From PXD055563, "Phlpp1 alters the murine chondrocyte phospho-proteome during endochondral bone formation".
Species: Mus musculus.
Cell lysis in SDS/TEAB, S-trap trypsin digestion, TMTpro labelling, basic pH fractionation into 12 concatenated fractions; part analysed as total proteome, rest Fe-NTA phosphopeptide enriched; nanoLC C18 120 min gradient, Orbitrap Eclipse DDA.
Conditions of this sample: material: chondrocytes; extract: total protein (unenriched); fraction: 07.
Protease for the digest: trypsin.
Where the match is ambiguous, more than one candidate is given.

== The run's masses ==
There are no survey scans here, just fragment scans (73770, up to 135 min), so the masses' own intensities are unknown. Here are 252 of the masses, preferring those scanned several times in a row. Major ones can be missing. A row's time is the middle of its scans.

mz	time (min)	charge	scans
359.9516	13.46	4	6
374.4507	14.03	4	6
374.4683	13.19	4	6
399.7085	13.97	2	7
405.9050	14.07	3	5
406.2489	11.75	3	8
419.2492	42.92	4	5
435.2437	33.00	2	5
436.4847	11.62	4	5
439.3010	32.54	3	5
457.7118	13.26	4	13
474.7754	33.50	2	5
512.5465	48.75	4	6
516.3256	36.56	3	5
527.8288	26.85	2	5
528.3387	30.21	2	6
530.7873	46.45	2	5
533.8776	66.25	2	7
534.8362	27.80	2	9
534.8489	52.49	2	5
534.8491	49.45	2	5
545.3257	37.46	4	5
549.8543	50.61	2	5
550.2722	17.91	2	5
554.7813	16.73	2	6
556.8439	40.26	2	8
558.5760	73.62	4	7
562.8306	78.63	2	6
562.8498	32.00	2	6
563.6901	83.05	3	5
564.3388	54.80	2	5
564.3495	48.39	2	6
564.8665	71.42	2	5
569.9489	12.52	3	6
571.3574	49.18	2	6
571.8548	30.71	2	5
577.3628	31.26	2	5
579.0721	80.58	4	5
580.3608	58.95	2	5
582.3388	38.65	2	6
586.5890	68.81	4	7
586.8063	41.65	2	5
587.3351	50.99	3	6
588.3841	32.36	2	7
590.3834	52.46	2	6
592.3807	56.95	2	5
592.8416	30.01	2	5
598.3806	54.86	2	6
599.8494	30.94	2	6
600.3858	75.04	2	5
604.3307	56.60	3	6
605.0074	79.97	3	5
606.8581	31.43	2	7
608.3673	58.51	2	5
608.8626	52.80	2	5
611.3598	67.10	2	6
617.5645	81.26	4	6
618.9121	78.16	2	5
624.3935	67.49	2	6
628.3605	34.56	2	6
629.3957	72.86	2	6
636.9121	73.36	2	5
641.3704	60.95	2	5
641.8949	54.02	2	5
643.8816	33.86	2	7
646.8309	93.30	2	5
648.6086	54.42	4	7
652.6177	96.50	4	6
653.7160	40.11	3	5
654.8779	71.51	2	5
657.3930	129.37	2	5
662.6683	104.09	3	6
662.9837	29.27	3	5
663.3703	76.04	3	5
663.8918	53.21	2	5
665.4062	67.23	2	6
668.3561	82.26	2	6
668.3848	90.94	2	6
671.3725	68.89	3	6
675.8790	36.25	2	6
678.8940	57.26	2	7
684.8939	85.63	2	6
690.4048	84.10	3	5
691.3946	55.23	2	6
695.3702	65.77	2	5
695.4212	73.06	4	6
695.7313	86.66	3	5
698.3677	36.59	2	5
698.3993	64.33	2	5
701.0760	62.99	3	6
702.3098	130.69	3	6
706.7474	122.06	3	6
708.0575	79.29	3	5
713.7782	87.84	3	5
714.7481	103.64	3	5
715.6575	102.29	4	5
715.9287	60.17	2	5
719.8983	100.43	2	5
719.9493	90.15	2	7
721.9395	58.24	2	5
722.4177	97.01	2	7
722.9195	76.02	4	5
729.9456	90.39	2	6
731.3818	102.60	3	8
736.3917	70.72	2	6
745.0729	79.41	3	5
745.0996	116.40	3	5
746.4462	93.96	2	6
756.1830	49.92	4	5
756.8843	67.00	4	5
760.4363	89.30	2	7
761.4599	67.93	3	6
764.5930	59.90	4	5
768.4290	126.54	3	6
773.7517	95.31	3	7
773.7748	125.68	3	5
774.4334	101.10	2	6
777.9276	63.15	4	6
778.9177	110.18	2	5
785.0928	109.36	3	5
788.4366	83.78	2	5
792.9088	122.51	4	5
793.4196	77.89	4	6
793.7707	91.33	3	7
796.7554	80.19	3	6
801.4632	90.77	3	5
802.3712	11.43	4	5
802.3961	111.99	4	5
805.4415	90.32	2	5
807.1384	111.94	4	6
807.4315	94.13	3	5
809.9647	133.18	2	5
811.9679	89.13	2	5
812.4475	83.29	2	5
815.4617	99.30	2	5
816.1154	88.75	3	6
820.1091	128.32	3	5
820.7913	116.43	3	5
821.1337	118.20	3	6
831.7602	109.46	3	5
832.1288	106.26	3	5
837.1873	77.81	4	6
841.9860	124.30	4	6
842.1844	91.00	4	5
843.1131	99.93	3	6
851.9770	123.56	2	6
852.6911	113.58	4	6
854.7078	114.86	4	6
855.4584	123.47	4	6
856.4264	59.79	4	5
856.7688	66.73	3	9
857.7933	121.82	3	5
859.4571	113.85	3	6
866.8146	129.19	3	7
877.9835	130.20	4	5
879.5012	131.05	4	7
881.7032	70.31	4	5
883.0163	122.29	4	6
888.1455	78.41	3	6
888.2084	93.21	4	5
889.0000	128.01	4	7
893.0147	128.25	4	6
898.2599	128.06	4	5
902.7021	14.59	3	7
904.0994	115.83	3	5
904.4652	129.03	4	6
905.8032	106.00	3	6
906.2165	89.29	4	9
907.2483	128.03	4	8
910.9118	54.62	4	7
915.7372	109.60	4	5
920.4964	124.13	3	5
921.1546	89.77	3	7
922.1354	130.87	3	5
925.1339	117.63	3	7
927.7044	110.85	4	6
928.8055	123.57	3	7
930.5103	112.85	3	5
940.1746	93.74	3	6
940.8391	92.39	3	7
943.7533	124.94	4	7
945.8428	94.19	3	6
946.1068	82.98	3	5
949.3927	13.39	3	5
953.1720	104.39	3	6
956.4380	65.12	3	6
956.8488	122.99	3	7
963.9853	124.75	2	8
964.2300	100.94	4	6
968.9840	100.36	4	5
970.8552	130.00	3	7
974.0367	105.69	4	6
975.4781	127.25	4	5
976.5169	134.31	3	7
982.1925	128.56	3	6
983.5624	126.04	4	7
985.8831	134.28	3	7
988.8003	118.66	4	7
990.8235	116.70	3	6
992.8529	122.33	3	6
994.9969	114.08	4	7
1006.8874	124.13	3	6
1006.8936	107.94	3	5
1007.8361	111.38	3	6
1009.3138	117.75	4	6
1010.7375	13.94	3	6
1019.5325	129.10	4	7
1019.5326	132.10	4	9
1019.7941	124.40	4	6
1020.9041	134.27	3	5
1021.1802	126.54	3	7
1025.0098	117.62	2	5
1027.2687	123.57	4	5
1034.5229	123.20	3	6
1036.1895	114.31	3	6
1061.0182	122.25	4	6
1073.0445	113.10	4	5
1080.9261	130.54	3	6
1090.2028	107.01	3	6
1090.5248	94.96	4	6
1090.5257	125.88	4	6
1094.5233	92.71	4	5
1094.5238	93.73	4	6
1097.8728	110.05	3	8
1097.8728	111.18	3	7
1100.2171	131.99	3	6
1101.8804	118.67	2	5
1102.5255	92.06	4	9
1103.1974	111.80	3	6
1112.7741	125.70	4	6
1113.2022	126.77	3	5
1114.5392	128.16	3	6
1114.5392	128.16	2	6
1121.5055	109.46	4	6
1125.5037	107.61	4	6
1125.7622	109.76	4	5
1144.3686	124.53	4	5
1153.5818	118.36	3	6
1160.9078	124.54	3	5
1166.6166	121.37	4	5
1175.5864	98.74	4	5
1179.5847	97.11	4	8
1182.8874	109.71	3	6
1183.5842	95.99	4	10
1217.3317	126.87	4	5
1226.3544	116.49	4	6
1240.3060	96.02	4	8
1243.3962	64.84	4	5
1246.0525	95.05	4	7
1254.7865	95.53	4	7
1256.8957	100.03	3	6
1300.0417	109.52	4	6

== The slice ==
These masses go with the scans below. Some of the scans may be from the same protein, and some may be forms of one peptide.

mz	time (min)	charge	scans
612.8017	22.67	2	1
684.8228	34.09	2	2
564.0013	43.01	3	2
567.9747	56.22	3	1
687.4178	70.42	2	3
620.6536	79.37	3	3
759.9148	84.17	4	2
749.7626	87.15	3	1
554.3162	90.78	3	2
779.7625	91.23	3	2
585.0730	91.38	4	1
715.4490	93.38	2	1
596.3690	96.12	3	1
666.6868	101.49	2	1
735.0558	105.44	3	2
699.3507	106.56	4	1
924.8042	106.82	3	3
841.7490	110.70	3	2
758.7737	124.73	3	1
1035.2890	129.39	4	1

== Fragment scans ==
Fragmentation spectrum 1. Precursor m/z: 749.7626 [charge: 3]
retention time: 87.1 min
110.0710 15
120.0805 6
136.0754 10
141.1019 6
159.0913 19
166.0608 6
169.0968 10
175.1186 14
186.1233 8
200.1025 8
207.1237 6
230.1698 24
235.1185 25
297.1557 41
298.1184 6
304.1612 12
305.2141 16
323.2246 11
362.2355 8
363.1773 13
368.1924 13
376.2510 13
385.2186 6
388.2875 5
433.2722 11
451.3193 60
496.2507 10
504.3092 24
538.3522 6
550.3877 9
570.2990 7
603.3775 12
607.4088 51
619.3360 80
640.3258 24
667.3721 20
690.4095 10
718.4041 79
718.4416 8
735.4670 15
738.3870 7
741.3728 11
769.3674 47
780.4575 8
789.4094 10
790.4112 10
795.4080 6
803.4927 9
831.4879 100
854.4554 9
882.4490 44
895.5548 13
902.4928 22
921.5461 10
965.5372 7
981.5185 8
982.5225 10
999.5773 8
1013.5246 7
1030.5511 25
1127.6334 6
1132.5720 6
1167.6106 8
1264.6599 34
Top hit: [+304.2071]-AQDVLPAQAQWQGVK[+304.2071], probability 99%
Protein: Conserved oligomeric Golgi complex subunit 1 (Cog1, Q9Z160)
Assigned peaks: PA-CO internal 141.1019 | imm(W) 159.0913 | PA internal 169.0968 | AQ internal 200.1025 | PAQ internal 297.1557 | intact tag 305.2141 | PAQA internal 368.1924 | b1 376.2510 | y1 451.3193 | PAQAQ internal 496.2507 | b2 504.3092 | y2 550.3877 | y3 607.4088 | b3 619.3360 | a4 690.4095 | b4 718.4041 | y4-NH3 718.4416 | y4 735.4670 | a5 803.4927 | b5 831.4879 | y5 921.5461 | b7 999.5773 | b8 1127.6334
Another precursor seems to contribute: [+304.2071]-GYDELVPHQISVVAEER (3+, m/z 749.06): y1 175.1186 | y2 304.1612 | b3 640.3258 | b4 769.3674 | y7 789.4094 | b5 882.4490 | y8 902.4928 | b6 981.5185 | y9 1030.5511 | y10 1167.6106 | y11 1264.6599

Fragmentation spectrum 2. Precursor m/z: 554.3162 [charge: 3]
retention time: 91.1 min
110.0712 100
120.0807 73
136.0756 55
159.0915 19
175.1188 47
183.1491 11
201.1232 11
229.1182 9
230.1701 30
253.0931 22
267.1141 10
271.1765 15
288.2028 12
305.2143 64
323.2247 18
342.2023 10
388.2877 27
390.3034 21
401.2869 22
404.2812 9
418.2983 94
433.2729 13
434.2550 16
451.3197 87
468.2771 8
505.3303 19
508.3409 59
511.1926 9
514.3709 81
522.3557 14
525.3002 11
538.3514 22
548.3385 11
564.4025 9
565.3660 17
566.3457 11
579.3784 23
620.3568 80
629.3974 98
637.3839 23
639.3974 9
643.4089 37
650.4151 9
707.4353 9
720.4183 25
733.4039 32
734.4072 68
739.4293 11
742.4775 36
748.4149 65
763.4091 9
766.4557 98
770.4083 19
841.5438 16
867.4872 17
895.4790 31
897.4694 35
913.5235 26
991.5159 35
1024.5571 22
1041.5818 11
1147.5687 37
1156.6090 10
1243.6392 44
Top hit: [+304.2071]-LSDQFHDILIR, probability 99%
Protein: Programmed cell death protein 6 (Pdcd6, P12815)
Assigned peaks: imm(H) 110.0712 | imm(F) 120.0807 | y1 175.1188 | DI-CO internal 201.1232 | DI internal 229.1182 | HD internal 253.0931 | y2-NH3 271.1765 | y2 288.2028 | intact tag 305.2143 | DIL internal 342.2023 | a1 390.3034 | y3 401.2869 | b1 418.2983 | b2 505.3303 | y4 514.3709 | b3 620.3568 | y5 629.3974 | a4 720.4183 | b4 748.4149 | y6 766.4557 | a5 867.4872 | b5 895.4790 | y7 913.5235 | y8-NH3 1024.5571 | y8 1041.5818 | b7 1147.5687 | y9 1156.6090 | y10 1243.6392

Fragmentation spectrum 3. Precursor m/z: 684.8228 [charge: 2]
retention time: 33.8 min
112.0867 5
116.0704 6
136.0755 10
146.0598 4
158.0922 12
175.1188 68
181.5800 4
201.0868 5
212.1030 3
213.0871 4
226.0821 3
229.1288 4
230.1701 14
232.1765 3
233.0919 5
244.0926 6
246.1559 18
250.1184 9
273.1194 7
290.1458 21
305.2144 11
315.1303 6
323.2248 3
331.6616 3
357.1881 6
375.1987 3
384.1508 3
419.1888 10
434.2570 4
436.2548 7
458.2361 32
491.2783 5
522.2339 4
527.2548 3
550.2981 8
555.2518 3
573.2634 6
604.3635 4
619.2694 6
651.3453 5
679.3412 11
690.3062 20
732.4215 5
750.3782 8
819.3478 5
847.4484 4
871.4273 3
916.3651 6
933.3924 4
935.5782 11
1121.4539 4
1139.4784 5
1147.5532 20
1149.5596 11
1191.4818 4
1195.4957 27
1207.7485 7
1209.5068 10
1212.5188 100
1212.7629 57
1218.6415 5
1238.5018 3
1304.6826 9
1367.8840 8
Top hit: [+304.2071]-MNEAAEEDR, probability 99%
Protein: Protein IWS1 homolog (Iws1, Q8C1D8)
Assigned peaks: imm(R-NH3) 112.0867 | y1-NH3 158.0922 | y1 175.1188 | y2-NH3 273.1194 | y2 290.1458 | intact tag 305.2144 | NEA internal 315.1303 | y3 419.1888 | b1 436.2548 | b2 550.2981 | y5 619.2694 | a3 651.3453 | b3 679.3412 | y6 690.3062 | b4 750.3782 | y7 819.3478 | y8-NH3 916.3651 | y8 933.3924

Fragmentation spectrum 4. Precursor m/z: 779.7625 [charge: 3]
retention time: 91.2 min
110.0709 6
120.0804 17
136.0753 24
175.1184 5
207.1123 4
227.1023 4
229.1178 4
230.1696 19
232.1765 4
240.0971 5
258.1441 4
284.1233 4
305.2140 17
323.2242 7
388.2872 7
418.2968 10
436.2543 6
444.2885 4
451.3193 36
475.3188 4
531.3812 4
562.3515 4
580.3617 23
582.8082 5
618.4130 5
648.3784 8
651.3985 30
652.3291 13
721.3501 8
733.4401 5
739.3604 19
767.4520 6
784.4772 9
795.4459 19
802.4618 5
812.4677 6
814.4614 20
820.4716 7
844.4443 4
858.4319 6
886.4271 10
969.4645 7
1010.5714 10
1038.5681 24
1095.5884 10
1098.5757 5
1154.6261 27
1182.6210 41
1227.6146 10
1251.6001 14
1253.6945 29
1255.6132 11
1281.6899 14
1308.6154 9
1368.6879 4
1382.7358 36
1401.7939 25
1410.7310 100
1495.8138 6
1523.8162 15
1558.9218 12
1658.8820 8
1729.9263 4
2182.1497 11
Top hit: [+304.2071]-RFGFPEGSVELYAEK[+304.2071], probability 99%
Protein: Small ribosomal subunit protein uS3 (Rps3, P62908)
Assigned peaks: imm(F) 120.0804 | imm(Y) 136.0753 | PE internal 227.1023 | VE internal 229.1178 | PEG internal 284.1233 | intact tag 305.2140 | y1 451.3193 | y2-H2O 562.3515 | y2 580.3617 | b8-H2O^2 582.8082 | b3-NH3 648.3784 | y3 651.3985 | a4 784.4772 | b4-NH3 795.4459 | b4 812.4677 | y4 814.4614 | a6 1010.5714 | b6 1038.5681 | b7 1095.5884 | a8 1154.6261 | b8 1182.6210 | a9 1253.6945 | b9 1281.6899 | a10 1382.7358 | b10 1410.7310 | a11 1495.8138 | b11 1523.8162

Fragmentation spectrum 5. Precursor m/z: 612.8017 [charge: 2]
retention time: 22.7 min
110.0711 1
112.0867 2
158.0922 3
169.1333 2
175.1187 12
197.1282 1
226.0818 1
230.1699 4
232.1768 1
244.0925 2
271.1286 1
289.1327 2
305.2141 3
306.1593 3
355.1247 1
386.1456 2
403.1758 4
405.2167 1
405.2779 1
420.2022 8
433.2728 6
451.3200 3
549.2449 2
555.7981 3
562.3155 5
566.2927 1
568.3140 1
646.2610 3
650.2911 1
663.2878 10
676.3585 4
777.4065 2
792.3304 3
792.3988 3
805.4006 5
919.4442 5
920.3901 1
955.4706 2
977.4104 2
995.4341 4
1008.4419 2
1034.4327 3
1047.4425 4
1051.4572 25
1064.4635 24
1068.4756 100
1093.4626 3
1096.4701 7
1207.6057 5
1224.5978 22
Top hit: [+304.2071]-QENENMR, probability 99%
Protein: Disheveled-associated activator of morphogenesis 1 (Daam1, Q8BPM0)
Assigned peaks: imm(R-NH3) 112.0867 | y1-NH3 158.0922 | y1 175.1187 | y2-NH3 289.1327 | intact tag 305.2141 | y2 306.1593 | y3-NH3 403.1758 | a1 405.2779 | y3 420.2022 | b1 433.2728 | y4 549.2449 | b2 562.3155 | y5-NH3 646.2610 | y5 663.2878 | b3 676.3585 | a4 777.4065 | y6 792.3304 | b4 805.4006 | b5 919.4442 | parent 1224.5978

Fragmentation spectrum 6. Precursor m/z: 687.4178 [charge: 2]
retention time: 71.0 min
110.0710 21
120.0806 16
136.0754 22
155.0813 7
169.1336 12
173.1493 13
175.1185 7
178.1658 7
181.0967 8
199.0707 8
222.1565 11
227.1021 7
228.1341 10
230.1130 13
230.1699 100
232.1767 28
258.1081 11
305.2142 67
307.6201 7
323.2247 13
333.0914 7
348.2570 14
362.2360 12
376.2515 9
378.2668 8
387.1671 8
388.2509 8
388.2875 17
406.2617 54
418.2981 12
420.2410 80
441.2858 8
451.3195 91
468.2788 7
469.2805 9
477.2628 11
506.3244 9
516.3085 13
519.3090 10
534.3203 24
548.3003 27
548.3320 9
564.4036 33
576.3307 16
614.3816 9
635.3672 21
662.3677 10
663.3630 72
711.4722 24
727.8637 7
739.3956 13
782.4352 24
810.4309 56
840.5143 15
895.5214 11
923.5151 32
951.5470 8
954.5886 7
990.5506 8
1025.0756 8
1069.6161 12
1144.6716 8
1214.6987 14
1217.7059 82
Top hit: [+304.2071]-DGSVFLK[+304.2071], probability 80%; alternatively [+304.2071]-DGSVFIK[+304.2071], probability 10%
I/L variants: identical fragment masses.
Protein: A-kinase anchor protein 13 (Akap13, E9Q394) (or a close relative)
Assigned peaks (first sequence): imm(F) 120.0806 | intact tag 305.2142 | b1 420.2410 | y1 451.3195 | b2 477.2628 | y2 564.4036 | a4 635.3672 | b4 663.3630 | y3 711.4722 | a5 782.4352 | b5 810.4309 | a6 895.5214 | b6 923.5151 | y6 954.5886

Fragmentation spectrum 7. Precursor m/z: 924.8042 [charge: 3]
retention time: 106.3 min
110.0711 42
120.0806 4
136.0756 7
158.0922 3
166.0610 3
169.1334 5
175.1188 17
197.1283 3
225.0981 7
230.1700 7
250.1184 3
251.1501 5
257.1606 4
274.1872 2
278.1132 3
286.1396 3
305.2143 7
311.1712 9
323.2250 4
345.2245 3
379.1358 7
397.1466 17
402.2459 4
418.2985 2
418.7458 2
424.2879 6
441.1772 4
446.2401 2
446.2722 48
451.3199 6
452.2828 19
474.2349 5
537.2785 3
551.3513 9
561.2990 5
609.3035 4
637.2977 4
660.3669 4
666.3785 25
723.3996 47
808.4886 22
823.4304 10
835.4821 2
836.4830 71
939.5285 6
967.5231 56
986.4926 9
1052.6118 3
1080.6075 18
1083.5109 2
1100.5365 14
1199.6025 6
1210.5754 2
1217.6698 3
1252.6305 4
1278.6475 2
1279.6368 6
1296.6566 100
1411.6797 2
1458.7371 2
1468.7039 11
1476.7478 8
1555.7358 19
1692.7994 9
Top hit: [+304.2071]-FVDGLMIHSGDPVNYYVDTAVR, probability 99%
Protein: Small ribosomal subunit protein uS3 (Rps3, P62908)
Assigned peaks: imm(H) 110.0711 | imm(F) 120.0806 | imm(Y) 136.0756 | y1-NH3 158.0922 | PV-CO internal 169.1334 | y1 175.1188 | PV internal 197.1283 | HS internal 225.0981 | NY-CO internal 250.1184 | IH internal 251.1501 | y2-NH3 257.1606 | y2 274.1872 | NY internal 278.1132 | DGL internal 286.1396 | intact tag 305.2143 | PVN internal 311.1712 | y3 345.2245 | HSGD internal 397.1466 | a1 424.2879 | NYY internal 441.1772 | y4 446.2722 | b1 452.2828 | PVNY internal 474.2349 | b2 551.3513 | y5 561.2990 | PVNYY internal 637.2977 | y6 660.3669 | b3 666.3785 | b4 723.3996 | a5 808.4886 | y7 823.4304 | b5 836.4830 | a6 939.5285 | b6 967.5231 | y8 986.4926 | a7 1052.6118 | b7 1080.6075 | y9-NH3 1083.5109 | y9 1100.5365 | y10 1199.6025 | b8 1217.6698 | y11-H2O 1278.6475 | y11-NH3 1279.6368 | y11 1296.6566 | y12 1411.6797 | b11-H2O 1458.7371 | y13 1468.7039 | b11 1476.7478 | y14 1555.7358 | y15 1692.7994

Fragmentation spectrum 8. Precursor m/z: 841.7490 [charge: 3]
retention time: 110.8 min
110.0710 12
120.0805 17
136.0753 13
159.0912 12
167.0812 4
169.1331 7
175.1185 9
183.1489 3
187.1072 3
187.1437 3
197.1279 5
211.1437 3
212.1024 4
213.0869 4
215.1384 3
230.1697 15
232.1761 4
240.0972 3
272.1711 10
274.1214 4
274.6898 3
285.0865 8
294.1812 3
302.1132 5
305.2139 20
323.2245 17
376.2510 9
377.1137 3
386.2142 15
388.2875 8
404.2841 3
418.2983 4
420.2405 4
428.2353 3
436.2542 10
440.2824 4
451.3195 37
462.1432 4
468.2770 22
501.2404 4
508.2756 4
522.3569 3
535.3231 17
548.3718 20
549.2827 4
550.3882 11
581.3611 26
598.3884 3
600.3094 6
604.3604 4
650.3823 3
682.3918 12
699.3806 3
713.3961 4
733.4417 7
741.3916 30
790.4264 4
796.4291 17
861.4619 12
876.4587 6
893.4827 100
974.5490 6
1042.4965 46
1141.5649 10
Top hit: [+304.2071]-YLC[+57.0215]WDVLC[+57.0215]TDPPVVDNPR, probability 99%
Protein: Lysosomal alpha-mannosidase (Man2b1, O09159)
Assigned peaks: imm(Y) 136.0753 | imm(W) 159.0912 | PV-CO internal 169.1331 | y1 175.1185 | PV internal 197.1279 | NP internal 212.1024 | DP internal 213.0869 | y2 272.1711 | LC[+57.0215] internal 274.1214 | PPV internal 294.1812 | WD internal 302.1132 | intact tag 305.2139 | C[+57.0215]TD internal 377.1137 | y3 386.2142 | a1 440.2824 | C[+57.0215]WD internal 462.1432 | b1 468.2770 | y4 501.2404 | PPVVD internal 508.2756 | b2 581.3611 | y5 600.3094 | y6 699.3806 | a3 713.3961 | b3 741.3916 | y7 796.4291 | y8-NH3 876.4587 | y8 893.4827 | b5 1042.4965 | b6 1141.5649

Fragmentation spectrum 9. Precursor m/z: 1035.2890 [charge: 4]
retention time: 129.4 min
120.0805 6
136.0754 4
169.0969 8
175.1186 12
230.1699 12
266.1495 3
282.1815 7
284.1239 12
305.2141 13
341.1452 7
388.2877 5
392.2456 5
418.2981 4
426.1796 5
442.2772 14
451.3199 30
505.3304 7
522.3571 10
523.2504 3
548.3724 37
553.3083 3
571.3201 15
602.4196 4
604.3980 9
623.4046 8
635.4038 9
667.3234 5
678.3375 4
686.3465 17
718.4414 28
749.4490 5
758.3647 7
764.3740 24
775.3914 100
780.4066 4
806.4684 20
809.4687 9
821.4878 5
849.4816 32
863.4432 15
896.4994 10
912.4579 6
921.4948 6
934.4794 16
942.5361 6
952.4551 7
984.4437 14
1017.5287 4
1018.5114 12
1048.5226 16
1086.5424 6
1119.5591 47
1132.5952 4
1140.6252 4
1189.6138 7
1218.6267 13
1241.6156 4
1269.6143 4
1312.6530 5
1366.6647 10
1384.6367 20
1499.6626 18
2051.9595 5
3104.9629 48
Top hit: [+304.2071]-SLVNMPADGVTVDPALLPPAC[+57.0215]LGALGDLSVDPPMQFR, probability 90%
Protein: Lipopolysaccharide-responsive and beige-like anchor protein (Lrba, Q9ESE1)
Assigned peaks: imm(F) 120.0805 | y1 175.1186 | PPA internal 266.1495 | PAL internal 282.1815 | PAD internal 284.1239 | intact tag 305.2141 | PADG internal 341.1452 | b1 392.2456 | PPAC[+57.0215] internal 426.1796 | b2 505.3304 | b3 604.3980 | y5 678.3375 | b4 718.4414 | y6-NH3 758.3647 | y6 775.3914 | a5 821.4878 | b5 849.4816 | b8 1132.5952 | b9 1189.6138
Another precursor seems to contribute: [+304.2071]-AEGSDVANAVLDGADC[+57.0215]IMLSGETAK[+304.2071] (3+, m/z 1034.86): y1 451.3199 | y2 522.3571 | y3 623.4046 | b5 764.3740 | y5 809.4687 | b6 863.4432 | y6 896.4994 | b7 934.4794 | b8 1048.5226 | b9 1119.5591 | y8 1140.6252 | b10 1218.6267

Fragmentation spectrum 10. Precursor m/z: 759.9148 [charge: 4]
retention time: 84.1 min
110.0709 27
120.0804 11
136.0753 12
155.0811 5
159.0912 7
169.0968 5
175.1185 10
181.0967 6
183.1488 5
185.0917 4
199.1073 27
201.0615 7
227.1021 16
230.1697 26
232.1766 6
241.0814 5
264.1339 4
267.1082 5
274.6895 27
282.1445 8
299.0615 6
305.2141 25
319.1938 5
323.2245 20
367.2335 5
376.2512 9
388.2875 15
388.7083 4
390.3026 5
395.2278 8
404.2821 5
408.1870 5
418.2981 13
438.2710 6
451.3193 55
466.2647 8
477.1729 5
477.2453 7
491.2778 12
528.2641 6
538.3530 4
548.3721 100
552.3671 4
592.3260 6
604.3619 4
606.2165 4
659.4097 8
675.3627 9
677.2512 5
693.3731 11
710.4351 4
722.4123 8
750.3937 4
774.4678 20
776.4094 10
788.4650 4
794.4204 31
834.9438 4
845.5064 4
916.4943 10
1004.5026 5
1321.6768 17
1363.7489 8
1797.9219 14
Top hit: [+304.2071]-ADTTTPTTIDPIHEPPSLAPEPK[+304.2071], probability 99%
Protein: Bromodomain-containing protein 4 (Brd4, Q9ESU6)
Assigned peaks: imm(H) 110.0709 | AP internal 169.0968 | TP-H2O internal 181.0967 | PS internal 185.0917 | TP internal 199.1073 | EP internal 227.1021 | PPS-H2O internal 264.1339 | HE internal 267.1082 | y2^2 274.6895 | PPS internal 282.1445 | intact tag 305.2141 | b1 376.2512 | PPSL internal 395.2278 | y1 451.3193 | PPSLA internal 466.2647 | PIHE internal 477.2453 | b2 491.2778 | PTTID internal 528.2641 | y2 548.3721 | b3 592.3260 | y3-H2O 659.4097 | b4-H2O 675.3627 | b4 693.3731 | y4 774.4678 | b5-H2O 776.4094 | b5 794.4204 | b13^2 834.9438 | y5 845.5064 | b10 1321.6768 | b14 1797.9219

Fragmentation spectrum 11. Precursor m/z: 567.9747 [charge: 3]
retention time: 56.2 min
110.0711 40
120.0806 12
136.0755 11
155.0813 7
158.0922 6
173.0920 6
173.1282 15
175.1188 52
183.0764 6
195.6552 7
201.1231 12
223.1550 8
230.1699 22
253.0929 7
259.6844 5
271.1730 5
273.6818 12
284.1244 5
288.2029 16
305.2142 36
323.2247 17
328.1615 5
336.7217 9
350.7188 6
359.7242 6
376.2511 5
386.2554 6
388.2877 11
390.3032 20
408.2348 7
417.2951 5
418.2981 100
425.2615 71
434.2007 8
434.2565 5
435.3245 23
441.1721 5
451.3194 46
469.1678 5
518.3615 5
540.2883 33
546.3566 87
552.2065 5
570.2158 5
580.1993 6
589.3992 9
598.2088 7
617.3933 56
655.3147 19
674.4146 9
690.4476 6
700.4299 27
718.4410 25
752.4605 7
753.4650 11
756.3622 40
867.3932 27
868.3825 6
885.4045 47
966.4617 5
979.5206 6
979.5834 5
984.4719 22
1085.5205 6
Top hit: [+304.2071]-LQATVETDDHIR, probability 99%
Protein: Lipopolysaccharide-responsive and beige-like anchor protein (Lrba, Q9ESE1)
Assigned peaks: imm(H) 110.0711 | AT-H2O internal 155.0813 | y1-NH3 158.0922 | AT internal 173.0920 | TV-CO internal 173.1282 | y1 175.1188 | TV internal 201.1231 | DH internal 253.0929 | y2-NH3 271.1730 | y2 288.2029 | intact tag 305.2142 | y5^2 328.1615 | a1 390.3032 | y3-NH3 408.2348 | b1 418.2981 | y3 425.2615 | y7-H2O^2 434.2007 | TDDH internal 469.1678 | a2 518.3615 | y4 540.2883 | b2 546.3566 | a3 589.3992 | b3 617.3933 | y5 655.3147 | a4 690.4476 | b4-H2O 700.4299 | b4 718.4410 | y6 756.3622 | y7-H2O 867.3932 | y7-NH3 868.3825 | y7 885.4045 | y8-H2O 966.4617 | y8 984.4719 | y9 1085.5205

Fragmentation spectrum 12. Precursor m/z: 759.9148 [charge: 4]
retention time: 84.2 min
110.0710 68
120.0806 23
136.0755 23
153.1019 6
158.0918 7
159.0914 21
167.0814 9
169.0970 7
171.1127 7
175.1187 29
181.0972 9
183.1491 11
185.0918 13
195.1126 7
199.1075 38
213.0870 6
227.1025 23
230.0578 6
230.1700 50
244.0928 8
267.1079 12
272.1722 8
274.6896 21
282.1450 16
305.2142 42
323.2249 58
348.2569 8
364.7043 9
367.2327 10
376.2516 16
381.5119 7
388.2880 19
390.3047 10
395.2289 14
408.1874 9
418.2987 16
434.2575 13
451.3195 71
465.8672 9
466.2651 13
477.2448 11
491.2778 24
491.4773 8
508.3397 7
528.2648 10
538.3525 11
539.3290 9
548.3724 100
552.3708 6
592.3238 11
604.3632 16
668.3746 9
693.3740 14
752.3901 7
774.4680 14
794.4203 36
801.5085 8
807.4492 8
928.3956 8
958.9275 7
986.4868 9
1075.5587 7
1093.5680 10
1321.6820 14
The same precursor as scan 10 and at about the same time. The peaks in common include scan 10's b3, b4, b5, b10, y1, y2, y2^2 and y4.
Top hit: [+304.2071]-ADTTTPTTIDPIHEPPSLAPEPK[+304.2071], probability 90%
Protein: Bromodomain-containing protein 4 (Brd4, Q9ESU6)
Assigned peaks: imm(H) 110.0710 | y2^2 274.6896 | PPS internal 282.1450 | intact tag 305.2142 | a1 348.2569 | b1 376.2516 | PPSL internal 395.2289 | y1 451.3195 | PPSLA internal 466.2651 | PIHE internal 477.2448 | b2 491.2778 | PTTID internal 528.2648 | y2 548.3724 | b3 592.3238 | b4 693.3740 | y4 774.4680 | b5 794.4203 | b8-H2O 1075.5587 | b8 1093.5680 | b10 1321.6820

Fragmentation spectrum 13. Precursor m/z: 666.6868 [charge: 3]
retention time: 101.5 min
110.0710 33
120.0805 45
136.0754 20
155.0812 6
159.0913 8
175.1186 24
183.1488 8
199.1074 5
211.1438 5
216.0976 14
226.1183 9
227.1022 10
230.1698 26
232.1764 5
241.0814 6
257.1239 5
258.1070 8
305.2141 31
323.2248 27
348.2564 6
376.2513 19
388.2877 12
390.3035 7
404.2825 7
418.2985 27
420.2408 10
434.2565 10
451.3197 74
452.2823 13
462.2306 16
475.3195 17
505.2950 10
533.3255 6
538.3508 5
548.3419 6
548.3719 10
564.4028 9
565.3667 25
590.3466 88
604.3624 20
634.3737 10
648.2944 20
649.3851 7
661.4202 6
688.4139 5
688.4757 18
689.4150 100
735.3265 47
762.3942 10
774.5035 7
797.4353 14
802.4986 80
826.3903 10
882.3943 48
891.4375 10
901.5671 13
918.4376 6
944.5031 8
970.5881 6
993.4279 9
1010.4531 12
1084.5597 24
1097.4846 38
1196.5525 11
Top hit: [+304.2071]-IGDVLVSQFSGESAER, probability 99%
Protein: A-kinase anchor protein 13 (Akap13, E9Q394)
Assigned peaks: imm(F) 120.0805 | y1 175.1186 | SQ internal 216.0976 | intact tag 305.2141 | a1 390.3035 | b1 418.2985 | y4 462.2306 | b2 475.3195 | b3 590.3466 | y6 648.2944 | a4 661.4202 | b4 689.4150 | y7 735.3265 | a5 774.5035 | b5 802.4986 | y8 882.3943 | b6 901.5671 | b7-H2O 970.5881 | y9-NH3 993.4279 | y9 1010.4531 | y10 1097.4846 | y11 1196.5525

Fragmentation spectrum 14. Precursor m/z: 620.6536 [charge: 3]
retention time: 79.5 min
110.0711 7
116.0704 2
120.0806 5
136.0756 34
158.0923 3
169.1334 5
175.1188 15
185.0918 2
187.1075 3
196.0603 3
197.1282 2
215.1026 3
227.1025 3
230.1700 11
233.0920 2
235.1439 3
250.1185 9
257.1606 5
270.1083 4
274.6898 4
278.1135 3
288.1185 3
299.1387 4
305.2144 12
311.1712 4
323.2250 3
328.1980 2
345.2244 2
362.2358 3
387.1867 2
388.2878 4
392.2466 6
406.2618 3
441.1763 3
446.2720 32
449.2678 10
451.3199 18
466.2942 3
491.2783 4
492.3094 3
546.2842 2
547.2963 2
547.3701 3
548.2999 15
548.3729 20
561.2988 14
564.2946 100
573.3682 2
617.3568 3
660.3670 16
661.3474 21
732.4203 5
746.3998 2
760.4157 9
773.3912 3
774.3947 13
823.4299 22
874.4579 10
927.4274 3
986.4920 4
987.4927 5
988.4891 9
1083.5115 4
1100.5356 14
Compared with scan 7, the neutral mass is about 912.45 Da lighter. Recurring here: that scan's y1, y3, y4, y5, y6, y7, y8 and y9. Moved by the same mass: scan 7's b11 to 564.2946 (b3 here).
Top hit: [+304.2071]-SGDPVNYYVDTAVR, probability 99%
Protein: Small ribosomal subunit protein uS3 (Rps3, P62908)
Assigned peaks: imm(Y) 136.0756 | y1-NH3 158.0923 | PV-CO internal 169.1334 | y1 175.1188 | VD-CO internal 187.1075 | PV internal 197.1282 | VD internal 215.1026 | NY-CO internal 250.1185 | y2-NH3 257.1606 | GDP internal 270.1083 | NY internal 278.1135 | DTA internal 288.1185 | intact tag 305.2144 | PVN internal 311.1712 | y3-NH3 328.1980 | y3 345.2244 | VDTA internal 387.1867 | b1 392.2466 | NYY internal 441.1763 | y4 446.2720 | b2 449.2678 | b3-H2O 546.2842 | y5 561.2988 | b3 564.2946 | y6 660.3670 | b4 661.3474 | a5 732.4203 | b5 760.4157 | y7 823.4299 | b6 874.4579 | y8 986.4920 | y8 iso1 987.4927 | y9-NH3 1083.5115 | y9 1100.5356

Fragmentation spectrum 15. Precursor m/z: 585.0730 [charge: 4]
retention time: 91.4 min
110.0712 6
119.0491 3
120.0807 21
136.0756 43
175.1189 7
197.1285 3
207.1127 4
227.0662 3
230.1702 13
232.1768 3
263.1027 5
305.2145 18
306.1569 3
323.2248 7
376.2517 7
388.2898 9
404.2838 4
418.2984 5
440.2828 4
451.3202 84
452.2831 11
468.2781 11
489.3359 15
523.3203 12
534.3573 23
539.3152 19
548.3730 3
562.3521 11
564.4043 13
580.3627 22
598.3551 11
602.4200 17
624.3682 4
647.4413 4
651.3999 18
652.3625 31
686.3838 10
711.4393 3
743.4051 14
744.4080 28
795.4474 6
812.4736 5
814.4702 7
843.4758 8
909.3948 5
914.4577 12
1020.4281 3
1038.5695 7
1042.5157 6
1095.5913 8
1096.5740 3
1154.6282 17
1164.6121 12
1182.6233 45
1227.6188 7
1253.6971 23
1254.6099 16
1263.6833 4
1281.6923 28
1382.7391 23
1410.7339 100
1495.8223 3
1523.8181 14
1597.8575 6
The same neutral mass as scan 4, in a different charge state and at about the same time. Recurring here: scan 4's b8, b9, b10, b11, y1, y2, y3 and y4.
Top hit: [+304.2071]-RFGFPEGSVELYAEK[+304.2071], probability 99%
Protein: Small ribosomal subunit protein uS3 (Rps3, P62908)
Assigned peaks: imm(F) 120.0807 | imm(Y) 136.0756 | intact tag 305.2145 | y1 451.3202 | y2-H2O 562.3521 | y2 580.3627 | y3 651.3999 | b4-NH3 795.4474 | b4 812.4736 | y4 814.4702 | b6 1038.5695 | b7 1095.5913 | a8 1154.6282 | b8-H2O 1164.6121 | b8 1182.6233 | a9 1253.6971 | b9-H2O 1263.6833 | b9 1281.6923 | a10 1382.7391 | b10 1410.7339 | a11 1495.8223 | b11 1523.8181

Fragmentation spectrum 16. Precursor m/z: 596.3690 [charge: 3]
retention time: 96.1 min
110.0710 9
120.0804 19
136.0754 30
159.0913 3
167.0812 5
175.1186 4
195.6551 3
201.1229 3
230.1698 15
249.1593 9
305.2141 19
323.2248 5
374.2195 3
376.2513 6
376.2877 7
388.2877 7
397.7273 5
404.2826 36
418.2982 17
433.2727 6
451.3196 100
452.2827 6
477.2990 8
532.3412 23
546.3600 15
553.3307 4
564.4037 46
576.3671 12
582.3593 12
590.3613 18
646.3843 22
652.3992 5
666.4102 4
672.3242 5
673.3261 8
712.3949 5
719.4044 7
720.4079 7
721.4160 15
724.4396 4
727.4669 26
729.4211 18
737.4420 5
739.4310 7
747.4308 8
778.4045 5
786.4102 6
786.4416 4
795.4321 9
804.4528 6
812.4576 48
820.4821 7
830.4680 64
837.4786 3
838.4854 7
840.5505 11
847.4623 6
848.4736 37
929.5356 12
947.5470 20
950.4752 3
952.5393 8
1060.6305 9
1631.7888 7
Top hit: [+304.2071]-LNNTTVLYLK[+304.2071], probability 99%
Protein: Ras-related GTP-binding protein C (Rragc, Q99K70) (or a close relative)
Assigned peaks: imm(Y) 136.0754 | TV internal 201.1229 | intact tag 305.2141 | b1 418.2982 | y1 451.3196 | b2 532.3412 | y2 564.4037 | parent-H2O^3 590.3613 | b3 646.3843 | y3 727.4669 | b4-H2O 729.4211 | b4 747.4308 | a5 820.4821 | b5-H2O 830.4680 | y4 840.5505 | b5 848.4736 | b6-H2O 929.5356 | b6 947.5470 | b7 1060.6305

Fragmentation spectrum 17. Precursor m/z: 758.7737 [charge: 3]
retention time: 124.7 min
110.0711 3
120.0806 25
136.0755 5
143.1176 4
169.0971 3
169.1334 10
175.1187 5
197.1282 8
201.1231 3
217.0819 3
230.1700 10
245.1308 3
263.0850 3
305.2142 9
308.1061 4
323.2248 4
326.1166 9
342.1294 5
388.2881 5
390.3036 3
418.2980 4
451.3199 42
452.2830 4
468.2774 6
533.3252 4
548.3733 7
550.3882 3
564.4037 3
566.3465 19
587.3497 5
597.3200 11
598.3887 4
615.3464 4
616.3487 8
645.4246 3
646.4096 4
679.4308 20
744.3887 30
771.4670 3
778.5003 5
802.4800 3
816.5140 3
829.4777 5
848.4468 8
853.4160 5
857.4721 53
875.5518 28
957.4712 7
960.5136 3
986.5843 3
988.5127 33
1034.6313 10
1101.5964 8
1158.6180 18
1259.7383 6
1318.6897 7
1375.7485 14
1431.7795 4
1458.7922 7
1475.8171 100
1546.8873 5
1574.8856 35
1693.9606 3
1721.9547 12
Top hit: [+304.2071]-YEFLMLGIQPVIDK[+304.2071], probability 99%
Protein: Disheveled-associated activator of morphogenesis 1 (Daam1, Q8BPM0) (or a close relative)
Assigned peaks: imm(F) 120.0806 | imm(Y) 136.0755 | PV-CO internal 169.1334 | PV internal 197.1282 | LM internal 245.1308 | intact tag 305.2142 | y1 451.3199 | b1 468.2774 | y2 566.3465 | b2 597.3200 | y3 679.4308 | b3 744.3887 | y4 778.5003 | a4 829.4777 | b4 857.4721 | y5 875.5518 | a5 960.5136 | y6-NH3 986.5843 | b5 988.5127 | b6 1101.5964 | b7 1158.6180

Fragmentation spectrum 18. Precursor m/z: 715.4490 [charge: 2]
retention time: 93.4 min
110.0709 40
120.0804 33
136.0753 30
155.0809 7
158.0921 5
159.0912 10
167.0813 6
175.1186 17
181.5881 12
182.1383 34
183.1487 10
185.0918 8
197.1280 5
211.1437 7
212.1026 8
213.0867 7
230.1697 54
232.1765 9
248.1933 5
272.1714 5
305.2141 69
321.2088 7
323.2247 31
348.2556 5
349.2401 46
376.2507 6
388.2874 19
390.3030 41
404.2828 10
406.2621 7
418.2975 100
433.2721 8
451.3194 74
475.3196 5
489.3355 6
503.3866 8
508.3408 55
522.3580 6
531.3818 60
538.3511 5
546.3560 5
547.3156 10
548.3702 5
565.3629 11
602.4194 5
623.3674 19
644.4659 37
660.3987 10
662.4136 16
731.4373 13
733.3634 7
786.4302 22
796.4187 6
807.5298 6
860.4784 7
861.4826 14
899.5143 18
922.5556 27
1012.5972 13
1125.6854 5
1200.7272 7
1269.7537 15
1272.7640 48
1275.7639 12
Top hit: [+304.2071]-LLLYDGK[+304.2071], probability 99%
Protein: Lipopolysaccharide-responsive and beige-like anchor protein (Lrba, Q9ESE1)
Assigned peaks: imm(Y) 136.0753 | intact tag 305.2141 | a1 390.3030 | b1 418.2975 | y1 451.3194 | a2 503.3866 | y2 508.3408 | b2 531.3818 | y3 623.3674 | b3 644.4659 | y4 786.4302 | b4 807.5298 | y5 899.5143 | b5 922.5556 | y6 1012.5972
Another precursor seems to contribute: [+304.2071]-QNLAEMGLAMDPNK[+304.2071] (3+, m/z 714.05): b2 547.3156 | y2 565.3629 | b3 660.3987 | y3 662.4136 | b4 731.4373 | b5 860.4784

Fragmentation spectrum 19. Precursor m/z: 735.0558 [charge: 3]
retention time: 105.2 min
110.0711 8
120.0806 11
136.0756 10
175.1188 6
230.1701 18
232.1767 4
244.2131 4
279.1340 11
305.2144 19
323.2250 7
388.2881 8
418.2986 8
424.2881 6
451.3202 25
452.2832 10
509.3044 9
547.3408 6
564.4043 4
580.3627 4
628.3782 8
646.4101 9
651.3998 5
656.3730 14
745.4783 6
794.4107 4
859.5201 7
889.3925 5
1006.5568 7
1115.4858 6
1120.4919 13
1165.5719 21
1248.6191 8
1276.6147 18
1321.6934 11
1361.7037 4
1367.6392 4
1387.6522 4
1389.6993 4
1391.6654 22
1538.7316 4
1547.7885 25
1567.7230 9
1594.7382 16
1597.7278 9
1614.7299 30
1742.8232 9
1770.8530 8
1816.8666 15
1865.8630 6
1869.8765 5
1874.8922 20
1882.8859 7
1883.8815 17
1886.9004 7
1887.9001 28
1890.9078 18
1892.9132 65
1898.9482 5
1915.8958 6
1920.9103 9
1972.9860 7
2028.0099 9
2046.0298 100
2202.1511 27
Compared with scan 15, this peptide measures about 134.12 Da lighter. The peaks in common include that scan's y1, y2 and y3. Shifted by that mass: that scan's b10 to 1276.6147 (b9 here), b11 to 1389.6993 (b10 here).
Top hit: [+304.2071]-FGFPEGSVELYAEK[+304.2071] + a sodium ion in place of a proton (+21.982 Da) (site open), probability 90%
Protein: Small ribosomal subunit protein uS3 (Rps3, P62908)
Assigned peaks: imm(F) 120.0806 | imm(Y) 136.0756 | intact tag 305.2144 | a1 424.2881 | y1 451.3202 | b1 452.2832 | b2 509.3044 | y2 580.3627 | a3 628.3782 | y3 651.3998 | b3 656.3730 | a9 1248.6191 | b9 1276.6147 | y9 1321.6934 | a10 1361.7037 | b10 1389.6993 | y11 1547.7885

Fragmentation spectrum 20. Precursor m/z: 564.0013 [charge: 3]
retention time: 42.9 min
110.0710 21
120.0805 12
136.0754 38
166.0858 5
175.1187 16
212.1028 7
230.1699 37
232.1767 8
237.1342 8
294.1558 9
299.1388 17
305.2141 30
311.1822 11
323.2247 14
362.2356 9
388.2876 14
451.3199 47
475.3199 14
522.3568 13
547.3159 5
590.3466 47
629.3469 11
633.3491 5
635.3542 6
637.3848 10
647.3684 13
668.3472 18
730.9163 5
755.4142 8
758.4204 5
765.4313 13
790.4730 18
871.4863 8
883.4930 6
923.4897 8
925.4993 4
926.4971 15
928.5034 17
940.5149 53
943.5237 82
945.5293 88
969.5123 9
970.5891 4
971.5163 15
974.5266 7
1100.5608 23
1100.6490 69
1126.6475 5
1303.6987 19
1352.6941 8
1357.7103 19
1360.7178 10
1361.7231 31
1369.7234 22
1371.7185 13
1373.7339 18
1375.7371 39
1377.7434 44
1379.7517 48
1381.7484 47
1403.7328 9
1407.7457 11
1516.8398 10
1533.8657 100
Top hit: [+304.2071]-GLDGPRPNQK[+304.2071], probability 99%
Protein: Lipopolysaccharide-responsive and beige-like anchor protein (Lrba, Q9ESE1)
Assigned peaks: intact tag 305.2141 | b1 362.2356 | y1 451.3199 | b2 475.3199 | b3 590.3466 | b4 647.3684 | y4 790.4730 | b6-NH3 883.4930 | y7 1100.6490

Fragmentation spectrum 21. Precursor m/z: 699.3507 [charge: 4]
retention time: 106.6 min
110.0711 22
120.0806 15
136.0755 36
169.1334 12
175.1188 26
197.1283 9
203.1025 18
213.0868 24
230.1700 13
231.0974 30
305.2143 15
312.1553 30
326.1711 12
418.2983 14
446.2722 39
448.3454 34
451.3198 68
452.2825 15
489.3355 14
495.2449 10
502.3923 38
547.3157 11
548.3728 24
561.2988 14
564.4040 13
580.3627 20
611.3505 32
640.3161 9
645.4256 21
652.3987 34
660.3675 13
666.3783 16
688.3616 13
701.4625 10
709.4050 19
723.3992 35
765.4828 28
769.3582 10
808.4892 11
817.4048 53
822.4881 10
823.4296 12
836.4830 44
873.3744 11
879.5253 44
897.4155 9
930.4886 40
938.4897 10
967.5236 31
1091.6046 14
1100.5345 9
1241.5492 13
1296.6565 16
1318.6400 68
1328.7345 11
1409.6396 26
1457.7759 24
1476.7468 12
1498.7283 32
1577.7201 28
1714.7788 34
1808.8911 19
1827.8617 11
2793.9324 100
Compared with scan 7, this peptide measures about 21.98 Da heavier. The peaks in common include scan 7's b6, y1, y4, y5, y6, y7, y9 and y11. Moved by the same mass: scan 7's b11 to 1498.7283, y14 to 1577.7201, y15 to 1714.7788.
Top hit: [+304.2071]-FVDGLMIHSGDPVNYYVDTAVR, carrying a sodium ion in place of a proton (+21.982 Da) at an undetermined site, probability 90%
Protein: Small ribosomal subunit protein uS3 (Rps3, P62908)
Assigned peaks: imm(H) 110.0711 | imm(F) 120.0806 | imm(Y) 136.0755 | y1 175.1188 | intact tag 305.2143 | y4 446.2722 | b1 452.2825 | y5 561.2988 | y11-NH3^2 640.3161 | y6 660.3675 | b3 666.3783 | b4 723.3992 | a5 808.4892 | y7 823.4296 | b5 836.4830 | b6 967.5236 | y9 1100.5345 | y11 1296.6565 | b11 1498.7283 | y14 1577.7201 | y15 1714.7788 | b14 1808.8911 | y16 1827.8617

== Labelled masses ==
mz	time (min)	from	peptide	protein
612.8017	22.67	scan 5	[+304.2071]-QENENMR	Daam1
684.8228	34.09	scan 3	[+304.2071]-MNEAAEEDR	Iws1
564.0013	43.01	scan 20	[+304.2071]-GLDGPRPNQK[+304.2071]	Lrba
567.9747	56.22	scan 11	[+304.2071]-LQATVETDDHIR	Lrba
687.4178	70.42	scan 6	[+304.2071]-DGSVFLK[+304.2071] (I or L uncertain)	Akap13 (or a close relative)
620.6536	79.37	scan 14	[+304.2071]-SGDPVNYYVDTAVR	Rps3
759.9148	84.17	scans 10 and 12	[+304.2071]-ADTTTPTTIDPIHEPPSLAPEPK[+304.2071]	Brd4
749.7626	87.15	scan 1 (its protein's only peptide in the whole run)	[+304.2071]-AQDVLPAQAQWQGVK[+304.2071]	Cog1 (rests on one peptide)
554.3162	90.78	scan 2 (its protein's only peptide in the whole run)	[+304.2071]-LSDQFHDILIR	Pdcd6 (rests on one peptide)
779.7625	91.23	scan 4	[+304.2071]-RFGFPEGSVELYAEK[+304.2071]	Rps3
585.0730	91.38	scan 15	[+304.2071]-RFGFPEGSVELYAEK[+304.2071]	Rps3
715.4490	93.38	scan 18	[+304.2071]-LLLYDGK[+304.2071]	Lrba
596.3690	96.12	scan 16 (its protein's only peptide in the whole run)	[+304.2071]-LNNTTVLYLK[+304.2071]	Rragc (or a close relative) (rests on one peptide)
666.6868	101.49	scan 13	[+304.2071]-IGDVLVSQFSGESAER	Akap13
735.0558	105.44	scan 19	[+304.2071]-FGFPEGSVELYAEK[+304.2071] with a sodium ion in place of a proton (+21.982 Da); the site is not settled	Rps3
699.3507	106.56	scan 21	[+304.2071]-FVDGLMIHSGDPVNYYVDTAVR plus a sodium ion in place of a proton (+21.982 Da), site not determined	Rps3
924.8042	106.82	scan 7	[+304.2071]-FVDGLMIHSGDPVNYYVDTAVR	Rps3
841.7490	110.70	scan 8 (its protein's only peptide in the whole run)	[+304.2071]-YLC[+57.0215]WDVLC[+57.0215]TDPPVVDNPR	Man2b1 (rests on one peptide)
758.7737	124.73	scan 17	[+304.2071]-YEFLMLGIQPVIDK[+304.2071]	Daam1 (or a close relative)
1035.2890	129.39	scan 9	[+304.2071]-SLVNMPADGVTVDPALLPPAC[+57.0215]LGALGDLSVDPPMQFR	Lrba

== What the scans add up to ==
- Scans 4, 7, 14, 15, 19 and 21: 4 peptides of Small ribosomal subunit protein uS3 (Rps3, P62908). These scans cover residues 76-90 and 152-173 of its 243 residues.
- Scans 5 and 17: 2 peptides of Disheveled-associated activator of morphogenesis 1 (Daam1, Q8BPM0). These scans cover residues 306-319 and 987-993 of its 1077 residues. 1 of the peptides could also come from a close relative.
- Scans 6 and 13: 2 peptides of A-kinase anchor protein 13 (Akap13, E9Q394). These scans cover residues 2040-2055 and 2198-2204 of its 2776 residues. 1 of the peptides could also come from a close relative.
- Scans 9, 11, 18 and 20: 4 peptides of Lipopolysaccharide-responsive and beige-like anchor protein (Lrba, Q9ESE1). These scans cover residues 406-412, 640-649, 1687-1723 and 2765-2776 of its 2856 residues.